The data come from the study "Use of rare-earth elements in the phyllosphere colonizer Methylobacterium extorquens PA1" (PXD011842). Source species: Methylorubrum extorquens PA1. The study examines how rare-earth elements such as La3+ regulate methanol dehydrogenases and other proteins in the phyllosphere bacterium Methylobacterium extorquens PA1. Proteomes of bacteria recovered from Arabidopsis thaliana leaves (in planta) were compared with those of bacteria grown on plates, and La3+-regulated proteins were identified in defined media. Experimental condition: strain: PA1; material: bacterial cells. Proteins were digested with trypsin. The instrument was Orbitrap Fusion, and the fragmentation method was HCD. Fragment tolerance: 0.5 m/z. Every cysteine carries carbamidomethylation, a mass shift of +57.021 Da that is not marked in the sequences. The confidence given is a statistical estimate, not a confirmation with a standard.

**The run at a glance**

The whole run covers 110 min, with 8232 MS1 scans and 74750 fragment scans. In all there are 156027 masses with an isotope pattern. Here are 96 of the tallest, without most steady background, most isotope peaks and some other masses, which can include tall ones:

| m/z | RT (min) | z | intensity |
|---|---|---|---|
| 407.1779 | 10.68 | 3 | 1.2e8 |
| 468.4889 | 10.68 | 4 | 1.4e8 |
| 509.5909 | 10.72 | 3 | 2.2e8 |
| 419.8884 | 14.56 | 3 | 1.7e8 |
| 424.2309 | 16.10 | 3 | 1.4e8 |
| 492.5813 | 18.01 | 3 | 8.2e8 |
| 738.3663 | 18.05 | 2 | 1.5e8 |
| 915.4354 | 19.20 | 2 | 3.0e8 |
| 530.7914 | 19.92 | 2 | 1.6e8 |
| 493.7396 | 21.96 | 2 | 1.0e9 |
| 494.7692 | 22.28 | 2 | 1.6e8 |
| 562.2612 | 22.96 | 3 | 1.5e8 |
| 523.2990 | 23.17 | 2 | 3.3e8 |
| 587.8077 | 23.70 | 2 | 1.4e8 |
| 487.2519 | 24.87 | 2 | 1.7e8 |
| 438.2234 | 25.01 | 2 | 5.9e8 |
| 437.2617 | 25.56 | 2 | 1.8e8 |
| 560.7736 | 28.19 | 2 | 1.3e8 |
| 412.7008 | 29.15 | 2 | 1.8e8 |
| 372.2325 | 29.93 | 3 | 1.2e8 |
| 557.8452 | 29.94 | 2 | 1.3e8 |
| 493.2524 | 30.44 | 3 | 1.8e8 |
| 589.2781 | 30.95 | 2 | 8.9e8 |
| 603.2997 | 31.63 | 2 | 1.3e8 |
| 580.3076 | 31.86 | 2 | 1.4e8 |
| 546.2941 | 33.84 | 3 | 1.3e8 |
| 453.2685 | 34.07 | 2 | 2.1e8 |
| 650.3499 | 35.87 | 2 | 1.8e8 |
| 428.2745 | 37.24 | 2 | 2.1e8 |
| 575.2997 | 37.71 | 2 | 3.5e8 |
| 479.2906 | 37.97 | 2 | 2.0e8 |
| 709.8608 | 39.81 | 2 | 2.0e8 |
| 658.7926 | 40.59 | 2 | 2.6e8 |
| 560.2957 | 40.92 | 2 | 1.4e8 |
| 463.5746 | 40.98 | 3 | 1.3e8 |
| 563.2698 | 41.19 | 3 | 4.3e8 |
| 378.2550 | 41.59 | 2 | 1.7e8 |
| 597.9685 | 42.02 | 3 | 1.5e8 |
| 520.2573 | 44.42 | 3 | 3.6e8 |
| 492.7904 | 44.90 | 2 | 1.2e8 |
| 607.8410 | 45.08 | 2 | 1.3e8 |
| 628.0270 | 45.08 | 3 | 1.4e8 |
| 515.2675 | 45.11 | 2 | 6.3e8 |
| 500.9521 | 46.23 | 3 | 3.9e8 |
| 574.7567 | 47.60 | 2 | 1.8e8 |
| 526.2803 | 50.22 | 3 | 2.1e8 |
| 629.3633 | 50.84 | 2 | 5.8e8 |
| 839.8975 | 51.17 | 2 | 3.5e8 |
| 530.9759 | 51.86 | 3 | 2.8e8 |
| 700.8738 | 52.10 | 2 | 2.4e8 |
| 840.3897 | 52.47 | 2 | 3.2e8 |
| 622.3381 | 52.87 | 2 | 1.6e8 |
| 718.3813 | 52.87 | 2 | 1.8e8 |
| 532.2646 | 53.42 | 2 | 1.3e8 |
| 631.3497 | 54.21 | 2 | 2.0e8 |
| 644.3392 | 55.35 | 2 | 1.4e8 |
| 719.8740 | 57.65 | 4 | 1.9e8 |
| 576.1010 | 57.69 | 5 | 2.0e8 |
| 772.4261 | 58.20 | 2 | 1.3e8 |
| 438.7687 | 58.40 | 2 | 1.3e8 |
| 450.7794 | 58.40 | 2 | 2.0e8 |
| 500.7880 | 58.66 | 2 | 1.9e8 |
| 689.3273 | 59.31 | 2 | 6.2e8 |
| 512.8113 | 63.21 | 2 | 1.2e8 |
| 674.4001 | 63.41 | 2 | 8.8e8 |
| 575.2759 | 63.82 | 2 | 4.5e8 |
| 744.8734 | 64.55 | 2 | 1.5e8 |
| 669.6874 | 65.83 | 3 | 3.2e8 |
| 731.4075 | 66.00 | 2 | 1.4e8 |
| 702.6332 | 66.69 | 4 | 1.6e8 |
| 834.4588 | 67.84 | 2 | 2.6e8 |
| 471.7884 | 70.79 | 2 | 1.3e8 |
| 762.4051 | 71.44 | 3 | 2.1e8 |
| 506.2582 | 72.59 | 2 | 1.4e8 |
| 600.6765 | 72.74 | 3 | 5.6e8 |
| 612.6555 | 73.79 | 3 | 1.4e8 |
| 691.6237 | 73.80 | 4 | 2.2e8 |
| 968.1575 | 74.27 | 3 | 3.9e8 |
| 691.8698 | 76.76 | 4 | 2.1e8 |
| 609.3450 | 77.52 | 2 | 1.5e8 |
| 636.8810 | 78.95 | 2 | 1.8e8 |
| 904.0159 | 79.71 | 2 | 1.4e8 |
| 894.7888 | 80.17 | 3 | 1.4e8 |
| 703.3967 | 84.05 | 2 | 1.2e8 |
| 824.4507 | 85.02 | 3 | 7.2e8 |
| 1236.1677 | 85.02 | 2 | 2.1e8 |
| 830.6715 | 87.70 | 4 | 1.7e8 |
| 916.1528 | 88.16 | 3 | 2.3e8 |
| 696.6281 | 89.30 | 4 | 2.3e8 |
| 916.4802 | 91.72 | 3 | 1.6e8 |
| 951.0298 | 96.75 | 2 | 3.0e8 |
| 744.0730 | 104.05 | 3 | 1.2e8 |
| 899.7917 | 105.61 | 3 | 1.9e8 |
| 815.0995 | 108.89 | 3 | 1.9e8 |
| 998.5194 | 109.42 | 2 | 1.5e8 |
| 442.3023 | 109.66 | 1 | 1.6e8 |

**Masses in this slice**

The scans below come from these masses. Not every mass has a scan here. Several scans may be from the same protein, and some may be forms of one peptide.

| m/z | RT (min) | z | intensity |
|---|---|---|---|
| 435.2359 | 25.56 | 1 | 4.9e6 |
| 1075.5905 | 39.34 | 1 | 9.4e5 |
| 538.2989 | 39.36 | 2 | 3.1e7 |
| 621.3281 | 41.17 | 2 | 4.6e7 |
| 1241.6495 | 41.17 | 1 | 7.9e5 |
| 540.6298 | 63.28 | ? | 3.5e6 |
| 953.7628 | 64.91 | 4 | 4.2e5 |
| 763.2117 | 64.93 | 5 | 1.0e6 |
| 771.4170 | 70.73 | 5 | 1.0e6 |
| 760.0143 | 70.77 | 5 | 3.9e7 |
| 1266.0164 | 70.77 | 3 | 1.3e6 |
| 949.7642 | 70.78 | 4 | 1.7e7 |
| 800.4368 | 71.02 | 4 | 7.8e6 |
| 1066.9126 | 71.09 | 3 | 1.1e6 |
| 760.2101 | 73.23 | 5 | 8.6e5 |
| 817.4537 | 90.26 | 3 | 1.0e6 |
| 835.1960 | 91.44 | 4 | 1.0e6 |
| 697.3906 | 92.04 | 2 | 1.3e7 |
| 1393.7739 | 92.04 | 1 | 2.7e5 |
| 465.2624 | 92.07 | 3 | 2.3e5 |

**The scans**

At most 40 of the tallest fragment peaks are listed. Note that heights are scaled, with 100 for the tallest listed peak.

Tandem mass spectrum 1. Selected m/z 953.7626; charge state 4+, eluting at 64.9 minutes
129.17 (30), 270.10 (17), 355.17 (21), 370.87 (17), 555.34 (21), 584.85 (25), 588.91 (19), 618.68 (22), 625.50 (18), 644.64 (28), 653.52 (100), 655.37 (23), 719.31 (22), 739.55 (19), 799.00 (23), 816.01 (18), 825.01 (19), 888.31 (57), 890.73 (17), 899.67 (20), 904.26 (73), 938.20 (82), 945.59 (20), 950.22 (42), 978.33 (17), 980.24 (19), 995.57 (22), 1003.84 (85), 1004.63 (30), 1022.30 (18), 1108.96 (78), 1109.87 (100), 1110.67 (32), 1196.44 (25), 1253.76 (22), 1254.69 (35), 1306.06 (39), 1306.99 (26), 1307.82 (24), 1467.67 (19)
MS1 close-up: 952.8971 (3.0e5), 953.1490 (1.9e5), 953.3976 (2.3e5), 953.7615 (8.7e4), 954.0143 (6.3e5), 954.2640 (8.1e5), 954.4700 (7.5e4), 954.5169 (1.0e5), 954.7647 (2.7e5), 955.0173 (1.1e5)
Best candidate: LSPGDKVIAGESVDVKPGNAAPIGSM[Oxidation]PVGTIVHNVELK - 0.90
Protein: Large ribosomal subunit protein uL2 (rplB, A9W4Q4, Methylorubrum extorquens)
Labelled peaks: 129.17 (y1-18), 355.17 (b4), 555.34 (y10^2+), 653.52 (y12^2+), 739.55 (y6), 904.26 (y17^2+), 978.33 (y29^3+), 1003.84 (b21^2+), 1108.96 (b23^2+), 1109.87 (y10), 1110.67 (y10 iso1), 1253.76 (b13), 1306.06 (y12), 1306.99 (y12 iso1), 1467.67 (b15)

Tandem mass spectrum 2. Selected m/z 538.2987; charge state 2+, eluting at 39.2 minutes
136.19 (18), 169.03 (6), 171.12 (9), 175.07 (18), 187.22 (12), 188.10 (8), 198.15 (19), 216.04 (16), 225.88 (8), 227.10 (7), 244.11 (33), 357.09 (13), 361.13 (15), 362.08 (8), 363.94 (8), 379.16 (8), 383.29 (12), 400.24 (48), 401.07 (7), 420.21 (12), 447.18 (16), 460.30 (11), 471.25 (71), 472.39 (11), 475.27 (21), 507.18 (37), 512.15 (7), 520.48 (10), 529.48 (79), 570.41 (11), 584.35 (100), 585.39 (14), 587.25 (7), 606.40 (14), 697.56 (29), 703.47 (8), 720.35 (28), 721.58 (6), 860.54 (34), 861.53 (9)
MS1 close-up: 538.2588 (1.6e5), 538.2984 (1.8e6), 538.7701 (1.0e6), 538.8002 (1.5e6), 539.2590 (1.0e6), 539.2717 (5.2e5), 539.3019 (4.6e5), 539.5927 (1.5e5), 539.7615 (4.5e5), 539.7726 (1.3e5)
Best candidate: QSYILAPQR - 0.99
Protein: Large ribosomal subunit protein uL2 (rplB, A9W4Q4, Methylorubrum extorquens)
Labelled peaks: 136.19 (immonium Y), 175.07 (y1), 198.15 (b2-18), 216.04 (b2), 361.13 (b3-18), 379.16 (b3), 383.29 (y3-17), 400.24 (y3), 401.07 (y3 iso1), 471.25 (y4), 472.39 (y4 iso1), 475.27 (b4-17), 529.48 (precursor-18^2+), 584.35 (y5), 585.39 (y5 iso1), 587.25 (b5-18), 697.56 (y6), 860.54 (y7), 861.53 (y7 iso1)

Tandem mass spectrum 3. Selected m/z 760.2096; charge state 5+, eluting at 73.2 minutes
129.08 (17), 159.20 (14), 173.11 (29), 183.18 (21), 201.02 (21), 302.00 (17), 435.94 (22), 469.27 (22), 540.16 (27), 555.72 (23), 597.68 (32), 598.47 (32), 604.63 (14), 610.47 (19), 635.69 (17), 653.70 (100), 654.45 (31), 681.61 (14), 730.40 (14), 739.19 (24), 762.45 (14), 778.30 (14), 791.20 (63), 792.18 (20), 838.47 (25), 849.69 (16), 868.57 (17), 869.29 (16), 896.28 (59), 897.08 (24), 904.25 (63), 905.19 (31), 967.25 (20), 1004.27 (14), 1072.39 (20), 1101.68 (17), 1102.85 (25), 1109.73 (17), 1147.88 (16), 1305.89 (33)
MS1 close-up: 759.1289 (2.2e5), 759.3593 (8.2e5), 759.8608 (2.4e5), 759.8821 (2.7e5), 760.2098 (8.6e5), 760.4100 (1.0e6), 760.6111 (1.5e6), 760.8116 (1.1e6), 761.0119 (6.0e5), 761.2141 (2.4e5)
Compared with scan 1, the neutral mass is about 15.01 Da lighter. Recurring here: that scan's b21^2+, y6, y10, y12 and y12^2+. Shifted by that mass, divided by the ion's charge: scan 1's y17^2+ to 896.28.
Best candidate: LSPGDKVIAGESVDVKPGN[Deamidated]AAPIGSMPVGTIVHNVELK - 0.80
Protein: Large ribosomal subunit protein uL2 (rplB, A9W4Q4, Methylorubrum extorquens), if the peptide is right
Labelled peaks: 129.08 (y1-18), 173.11 (a2), 183.18 (b2-18), 201.02 (b2), 302.00 (y5^2+), 598.47 (b6), 653.70 (y12^2+), 739.19 (y6), 762.45 (y14^2+), 791.20 (y15^2+), 838.47 (y7), 896.28 (y17^2+), 967.25 (y19^2+), 1004.27 (b21^2+), 1101.68 (y22^2+), 1109.73 (y10), 1305.89 (y12)

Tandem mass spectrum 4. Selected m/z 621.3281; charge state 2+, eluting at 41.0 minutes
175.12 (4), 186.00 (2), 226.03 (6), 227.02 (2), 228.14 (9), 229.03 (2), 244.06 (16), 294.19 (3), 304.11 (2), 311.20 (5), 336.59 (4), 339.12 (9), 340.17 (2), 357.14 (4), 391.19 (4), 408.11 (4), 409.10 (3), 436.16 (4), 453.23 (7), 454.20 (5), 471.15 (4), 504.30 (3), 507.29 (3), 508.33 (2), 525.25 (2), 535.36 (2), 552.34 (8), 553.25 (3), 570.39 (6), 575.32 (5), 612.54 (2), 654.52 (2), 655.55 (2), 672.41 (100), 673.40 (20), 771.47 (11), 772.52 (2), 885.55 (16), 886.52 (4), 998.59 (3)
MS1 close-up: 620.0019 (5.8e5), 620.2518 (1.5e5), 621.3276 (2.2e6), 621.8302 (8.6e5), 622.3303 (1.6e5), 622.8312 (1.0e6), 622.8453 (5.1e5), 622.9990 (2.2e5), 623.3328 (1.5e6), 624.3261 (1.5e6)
Best candidate: ENLNVPATVER - 0.99
Protein: Large ribosomal subunit protein uL2 (rplB, A9W4Q4, Methylorubrum extorquens)
Labelled peaks: 175.12 (y1), 226.03 (b2-18), 244.06 (b2), 304.11 (y2), 339.12 (b3-18), 357.14 (b3), 453.23 (b4-18), 471.15 (b4), 504.30 (y4), 552.34 (b5-18), 570.39 (b5), 575.32 (y5), 612.54 (precursor-18^2+), 672.41 (y6), 673.40 (y6 iso1), 771.47 (y7), 772.52 (y7 iso1), 885.55 (y8), 886.52 (y8 iso1), 998.59 (y9)

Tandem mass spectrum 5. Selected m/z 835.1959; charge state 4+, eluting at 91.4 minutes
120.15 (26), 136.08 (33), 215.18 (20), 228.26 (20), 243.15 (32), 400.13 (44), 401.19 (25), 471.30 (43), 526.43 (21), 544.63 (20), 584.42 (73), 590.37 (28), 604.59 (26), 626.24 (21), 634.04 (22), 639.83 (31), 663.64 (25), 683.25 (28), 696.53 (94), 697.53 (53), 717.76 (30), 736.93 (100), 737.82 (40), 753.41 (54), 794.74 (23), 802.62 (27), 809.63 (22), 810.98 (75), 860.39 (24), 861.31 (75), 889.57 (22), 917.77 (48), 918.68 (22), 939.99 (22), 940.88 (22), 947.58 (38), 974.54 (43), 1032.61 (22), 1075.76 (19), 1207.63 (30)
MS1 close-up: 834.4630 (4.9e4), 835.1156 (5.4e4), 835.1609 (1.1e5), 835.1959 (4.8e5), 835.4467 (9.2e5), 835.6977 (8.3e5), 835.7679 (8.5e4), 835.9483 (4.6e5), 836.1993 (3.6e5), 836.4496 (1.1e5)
Against scan 2, this peptide measures about 2262.17 Da heavier. The peaks in common include scan 2's y3, y4, y5 and y6.
Best candidate: IEYDPNRTAFIALITFPDGKQSYILAPQR - 0.99
Protein: Large ribosomal subunit protein uL2 (rplB, A9W4Q4, Methylorubrum extorquens)
Labelled peaks: 120.15 (immonium F), 136.08 (immonium Y), 215.18 (a2), 243.15 (b2), 400.13 (y3), 471.30 (y4), 584.42 (y5), 590.37 (a5), 604.59 (b10^2+), 696.53 (b12^2+), 697.53 (y6), 736.93 (y13^2+), 809.63 (b14^2+), 861.31 (y15^2+), 917.77 (y16^2+), 939.99 (y25^3+), 947.58 (y8), 1032.61 (y27^3+ or a9), 1075.76 (y9 or y28^3+), 1207.63 (b10)

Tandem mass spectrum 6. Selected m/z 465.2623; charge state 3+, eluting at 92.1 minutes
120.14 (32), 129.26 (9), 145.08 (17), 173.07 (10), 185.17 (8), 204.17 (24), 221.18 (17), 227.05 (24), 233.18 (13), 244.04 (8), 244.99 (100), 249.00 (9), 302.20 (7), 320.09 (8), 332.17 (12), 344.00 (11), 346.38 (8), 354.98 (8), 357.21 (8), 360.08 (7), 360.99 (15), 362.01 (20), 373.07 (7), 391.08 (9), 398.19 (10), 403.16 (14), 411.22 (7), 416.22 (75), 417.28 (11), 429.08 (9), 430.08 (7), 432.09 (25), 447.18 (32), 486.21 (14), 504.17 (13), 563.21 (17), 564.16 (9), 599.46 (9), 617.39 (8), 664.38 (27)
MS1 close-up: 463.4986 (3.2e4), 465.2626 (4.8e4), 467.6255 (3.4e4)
Best candidate: TAFIALITFPDGK - 0.99
Protein: Large ribosomal subunit protein uL2 (rplB, A9W4Q4, Methylorubrum extorquens)
Labelled peaks: 120.14 (immonium F), 145.08 (a2), 173.07 (b2), 204.17 (y2), 320.09 (b3), 398.19 (y4-18), 416.22 (y4), 417.28 (y4 iso1), 486.21 (b5-18), 504.17 (b5), 563.21 (y5), 564.16 (y5 iso1), 617.39 (b6), 664.38 (y6)

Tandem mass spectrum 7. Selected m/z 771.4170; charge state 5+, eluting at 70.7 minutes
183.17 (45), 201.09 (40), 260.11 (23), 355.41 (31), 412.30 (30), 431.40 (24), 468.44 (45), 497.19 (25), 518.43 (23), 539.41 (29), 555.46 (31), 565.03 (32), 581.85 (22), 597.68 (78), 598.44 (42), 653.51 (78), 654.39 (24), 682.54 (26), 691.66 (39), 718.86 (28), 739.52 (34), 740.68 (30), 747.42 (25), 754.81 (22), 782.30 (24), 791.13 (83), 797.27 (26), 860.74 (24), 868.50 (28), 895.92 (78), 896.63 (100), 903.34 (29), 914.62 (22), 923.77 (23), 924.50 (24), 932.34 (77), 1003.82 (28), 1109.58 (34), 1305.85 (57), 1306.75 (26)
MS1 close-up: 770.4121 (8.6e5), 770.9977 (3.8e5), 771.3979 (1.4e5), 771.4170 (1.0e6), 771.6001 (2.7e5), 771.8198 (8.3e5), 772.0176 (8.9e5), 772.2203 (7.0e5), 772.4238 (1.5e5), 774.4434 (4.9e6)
Best candidate: not identified

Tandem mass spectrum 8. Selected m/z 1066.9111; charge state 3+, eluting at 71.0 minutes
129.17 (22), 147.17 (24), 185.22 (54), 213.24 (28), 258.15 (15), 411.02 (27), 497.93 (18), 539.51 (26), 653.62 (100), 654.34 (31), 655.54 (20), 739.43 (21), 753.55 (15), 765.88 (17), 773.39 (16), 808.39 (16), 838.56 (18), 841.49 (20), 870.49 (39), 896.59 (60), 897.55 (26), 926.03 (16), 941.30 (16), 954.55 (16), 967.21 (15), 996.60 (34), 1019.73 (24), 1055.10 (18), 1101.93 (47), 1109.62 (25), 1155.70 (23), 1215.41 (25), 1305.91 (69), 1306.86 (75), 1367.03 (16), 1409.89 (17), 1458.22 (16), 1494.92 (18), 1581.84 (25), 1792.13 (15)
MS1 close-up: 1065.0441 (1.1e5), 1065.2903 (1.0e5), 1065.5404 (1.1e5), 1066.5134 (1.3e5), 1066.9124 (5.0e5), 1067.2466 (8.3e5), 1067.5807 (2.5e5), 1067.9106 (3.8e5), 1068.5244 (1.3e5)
Compared with scan 1, the neutral mass is about 613.31 Da lighter. The peaks in common include that scan's y6, y10, y12 and y12^2+.
Best candidate: VIAGESVDVKPGNAAPIGSMPVGTIVHNVELK - 0.90
Protein: Large ribosomal subunit protein uL2 (rplB, A9W4Q4, Methylorubrum extorquens)
Labelled peaks: 129.17 (y1-18), 147.17 (y1), 185.22 (a2), 213.24 (b2), 653.62 (y12^2+), 739.43 (y6), 753.55 (b16^2+), 838.56 (y7), 870.49 (b9), 967.21 (y19^2+), 1109.62 (y10), 1305.91 (y12), 1458.22 (y29^2+)

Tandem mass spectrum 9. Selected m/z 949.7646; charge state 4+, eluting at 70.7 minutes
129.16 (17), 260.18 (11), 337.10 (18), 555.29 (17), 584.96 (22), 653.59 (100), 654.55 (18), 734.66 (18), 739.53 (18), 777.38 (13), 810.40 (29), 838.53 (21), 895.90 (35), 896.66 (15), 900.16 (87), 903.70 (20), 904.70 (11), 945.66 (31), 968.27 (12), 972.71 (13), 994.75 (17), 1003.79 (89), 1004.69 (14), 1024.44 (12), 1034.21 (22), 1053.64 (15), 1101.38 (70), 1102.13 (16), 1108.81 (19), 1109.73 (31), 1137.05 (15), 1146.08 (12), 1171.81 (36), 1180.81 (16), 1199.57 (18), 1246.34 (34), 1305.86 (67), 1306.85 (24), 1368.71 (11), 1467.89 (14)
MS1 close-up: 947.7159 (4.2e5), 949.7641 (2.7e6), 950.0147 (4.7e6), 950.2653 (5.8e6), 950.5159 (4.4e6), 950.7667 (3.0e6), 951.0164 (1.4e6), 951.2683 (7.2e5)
Compared with scan 1, this peptide measures about 15.99 Da lighter. Recurring here: that scan's b15, b21^2+, b23^2+, y6, y10, y12 and y12^2+. Moved by the same mass, divided by the ion's charge: that scan's y29^3+ to 972.71.
Best candidate: LSPGDKVIAGESVDVKPGNAAPIGSMPVGTIVHNVELK - 0.90
Protein: Large ribosomal subunit protein uL2 (rplB, A9W4Q4, Methylorubrum extorquens)
Labelled peaks: 129.16 (y1-18), 260.18 (y2), 653.59 (y12^2+), 734.66 (b15^2+ or y22^3+), 739.53 (y6), 777.38 (y23^3+), 810.40 (y24^3+ or b8), 838.53 (y7), 945.66 (precursor-18^4+), 968.27 (b20^2+), 972.71 (y29^3+), 994.75 (b21-18^2+), 1003.79 (b21^2+), 1024.44 (y20^2+), 1034.21 (y31^3+), 1101.38 (y22^2+), 1108.81 (b23^2+), 1109.73 (y10), 1137.05 (b24^2+ or b35^3+), 1171.81 (b25-18^2+), 1180.81 (b25^2+), 1199.57 (y36^3+), 1246.34 (b26^2+), 1305.86 (y12), 1306.85 (y12 iso1), 1368.71 (b14), 1467.89 (b15)

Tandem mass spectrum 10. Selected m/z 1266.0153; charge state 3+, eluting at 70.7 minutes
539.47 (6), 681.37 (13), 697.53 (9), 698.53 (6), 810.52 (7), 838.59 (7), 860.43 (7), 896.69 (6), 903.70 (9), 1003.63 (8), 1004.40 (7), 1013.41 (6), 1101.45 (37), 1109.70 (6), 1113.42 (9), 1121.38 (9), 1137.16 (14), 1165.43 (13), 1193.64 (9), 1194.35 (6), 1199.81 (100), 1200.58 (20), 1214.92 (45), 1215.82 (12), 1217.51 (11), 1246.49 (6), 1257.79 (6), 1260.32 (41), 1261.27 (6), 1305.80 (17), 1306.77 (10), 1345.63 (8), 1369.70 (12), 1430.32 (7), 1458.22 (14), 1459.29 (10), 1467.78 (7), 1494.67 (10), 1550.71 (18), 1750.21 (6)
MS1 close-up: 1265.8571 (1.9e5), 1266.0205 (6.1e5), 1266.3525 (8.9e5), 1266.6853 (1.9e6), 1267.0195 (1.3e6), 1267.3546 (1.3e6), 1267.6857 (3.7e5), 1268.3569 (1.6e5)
Same neutral mass as scan 9, at another charge and at about the same time. Shared peaks include that scan's b15, b21^2+, b26^2+, y7, y10, y12, y22^2+ and y36^3+.
Best candidate: LSPGDKVIAGESVDVKPGNAAPIGSMPVGTIVHNVELK - 0.90
Protein: Large ribosomal subunit protein uL2 (rplB, A9W4Q4, Methylorubrum extorquens)
Labelled peaks: 697.53 (b7), 810.52 (b8), 838.59 (y7), 1003.63 (b21^2+), 1101.45 (y22^2+), 1109.70 (y10), 1137.16 (b24^2+), 1165.43 (y23^2+), 1193.64 (y36-18^3+), 1199.81 (y36^3+), 1214.92 (y24^2+), 1217.51 (b37^3+), 1246.49 (b26^2+), 1260.32 (precursor-18^3+), 1305.80 (y12), 1306.77 (y12 iso1), 1458.22 (y29^2+), 1467.78 (b15), 1550.71 (y31^2+)

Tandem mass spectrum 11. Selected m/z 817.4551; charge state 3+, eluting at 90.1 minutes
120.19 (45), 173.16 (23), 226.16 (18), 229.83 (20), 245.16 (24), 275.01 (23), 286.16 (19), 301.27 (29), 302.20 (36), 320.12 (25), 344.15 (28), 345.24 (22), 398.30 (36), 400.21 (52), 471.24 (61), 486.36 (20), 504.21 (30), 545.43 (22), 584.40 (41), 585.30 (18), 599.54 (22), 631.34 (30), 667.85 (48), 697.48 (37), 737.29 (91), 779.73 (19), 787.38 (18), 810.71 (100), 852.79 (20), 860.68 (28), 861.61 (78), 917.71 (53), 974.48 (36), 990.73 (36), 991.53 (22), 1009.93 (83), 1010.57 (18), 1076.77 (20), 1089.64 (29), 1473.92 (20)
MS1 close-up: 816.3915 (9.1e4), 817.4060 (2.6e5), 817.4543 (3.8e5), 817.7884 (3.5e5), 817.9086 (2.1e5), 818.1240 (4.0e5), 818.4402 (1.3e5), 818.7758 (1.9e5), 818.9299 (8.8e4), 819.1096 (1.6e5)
Against scan 5, this peptide measures about 887.41 Da lighter. Shared peaks include that scan's y3, y4, y5, y6, y13^2+ and y16^2+. Shifted by that mass: scan 5's b10 to 320.12 (b3 here).
Best candidate: TAFIALITFPDGKQSYILAPQR - 0.99
Protein: Large ribosomal subunit protein uL2 (rplB, A9W4Q4, Methylorubrum extorquens)
Labelled peaks: 120.19 (immonium F), 173.16 (b2), 286.16 (y2-17), 302.20 (b3-18), 320.12 (b3), 400.21 (y3), 471.24 (y4), 486.36 (b5-18), 504.21 (b5), 584.40 (y5), 585.30 (y5 iso1), 631.34 (y11^2+), 697.48 (y6), 737.29 (y13^2+), 787.38 (b15-17^2+ or b15-18^2+), 810.71 (y14^2+), 860.68 (y7 or y15^2+), 917.71 (y16^2+), 974.48 (y17^2+), 990.73 (b18^2+), 1009.93 (y18^2+)

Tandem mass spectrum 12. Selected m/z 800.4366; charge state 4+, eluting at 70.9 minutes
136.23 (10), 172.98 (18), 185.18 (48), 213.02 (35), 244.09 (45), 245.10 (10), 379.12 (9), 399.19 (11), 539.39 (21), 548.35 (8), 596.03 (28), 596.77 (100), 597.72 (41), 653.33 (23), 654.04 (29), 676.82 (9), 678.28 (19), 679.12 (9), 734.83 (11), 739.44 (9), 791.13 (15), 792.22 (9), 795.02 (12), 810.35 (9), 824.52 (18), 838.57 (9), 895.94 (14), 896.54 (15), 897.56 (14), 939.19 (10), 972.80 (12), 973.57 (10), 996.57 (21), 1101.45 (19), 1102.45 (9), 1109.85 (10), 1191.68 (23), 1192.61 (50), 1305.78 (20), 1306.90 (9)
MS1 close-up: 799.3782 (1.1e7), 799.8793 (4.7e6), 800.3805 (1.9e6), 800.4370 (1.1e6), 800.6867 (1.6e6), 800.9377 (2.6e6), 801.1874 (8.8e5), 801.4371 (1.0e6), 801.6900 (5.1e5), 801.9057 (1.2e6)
Same neutral mass as scan 8, at another charge and at about the same time. The peaks in common include that scan's b2, y6, y10, y12 and y12^2+.
Best candidate: VIAGESVDVKPGNAAPIGSMPVGTIVHNVELK - 0.90
Protein: Large ribosomal subunit protein uL2 (rplB, A9W4Q4, Methylorubrum extorquens)
Labelled peaks: 185.18 (a2), 213.02 (b2), 539.39 (b6-18 or b11-18^2+), 548.35 (b11^2+), 653.33 (y12^2+), 739.44 (y6), 791.13 (y15^2+), 810.35 (y24^3+ or b17^2+), 838.57 (y7 or b18^2+), 895.94 (y17^2+), 972.80 (y29^3+), 1101.45 (y22^2+), 1109.85 (y10), 1191.68 (y11-17), 1305.78 (y12), 1306.90 (y12 iso1)

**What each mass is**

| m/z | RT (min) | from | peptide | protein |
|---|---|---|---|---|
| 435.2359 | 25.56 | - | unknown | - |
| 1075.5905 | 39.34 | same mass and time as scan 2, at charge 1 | QSYILAPQR | rplB |
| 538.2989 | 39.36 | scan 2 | QSYILAPQR | rplB |
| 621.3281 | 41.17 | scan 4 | ENLNVPATVER | rplB |
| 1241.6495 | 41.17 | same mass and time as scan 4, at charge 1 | ENLNVPATVER | rplB |
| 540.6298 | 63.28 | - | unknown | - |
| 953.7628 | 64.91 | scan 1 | LSPGDKVIAGESVDVKPGNAAPIGSM[Oxidation]PVGTIVHNVELK | rplB |
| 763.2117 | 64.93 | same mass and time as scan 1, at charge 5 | LSPGDKVIAGESVDVKPGNAAPIGSM[Oxidation]PVGTIVHNVELK | rplB |
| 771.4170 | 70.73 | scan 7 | unknown | - |
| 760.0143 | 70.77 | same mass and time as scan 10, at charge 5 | LSPGDKVIAGESVDVKPGNAAPIGSMPVGTIVHNVELK | rplB |
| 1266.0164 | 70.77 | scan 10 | LSPGDKVIAGESVDVKPGNAAPIGSMPVGTIVHNVELK | rplB |
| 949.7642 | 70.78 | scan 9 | LSPGDKVIAGESVDVKPGNAAPIGSMPVGTIVHNVELK | rplB |
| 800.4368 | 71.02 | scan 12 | VIAGESVDVKPGNAAPIGSMPVGTIVHNVELK | rplB |
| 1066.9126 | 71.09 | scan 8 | VIAGESVDVKPGNAAPIGSMPVGTIVHNVELK | rplB |
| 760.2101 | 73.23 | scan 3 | LSPGDKVIAGESVDVKPGN[Deamidated]AAPIGSMPVGTIVHNVELK (uncertain) | rplB, if the peptide is right |
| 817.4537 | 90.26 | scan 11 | TAFIALITFPDGKQSYILAPQR | rplB |
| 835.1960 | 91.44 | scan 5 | IEYDPNRTAFIALITFPDGKQSYILAPQR | rplB |
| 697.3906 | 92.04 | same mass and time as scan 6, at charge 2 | TAFIALITFPDGK | rplB |
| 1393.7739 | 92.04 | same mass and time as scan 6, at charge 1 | TAFIALITFPDGK | rplB |
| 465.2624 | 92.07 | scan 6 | TAFIALITFPDGK | rplB |

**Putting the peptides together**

- Scans 1, 2, 4, 5, 6, 8, 9, 10, 11 and 12: 7 peptides of Large ribosomal subunit protein uL2 (rplB, A9W4Q4, Methylorubrum extorquens). These scans cover residues 71-148 of its 278 residues. Scan 3 may belong here too.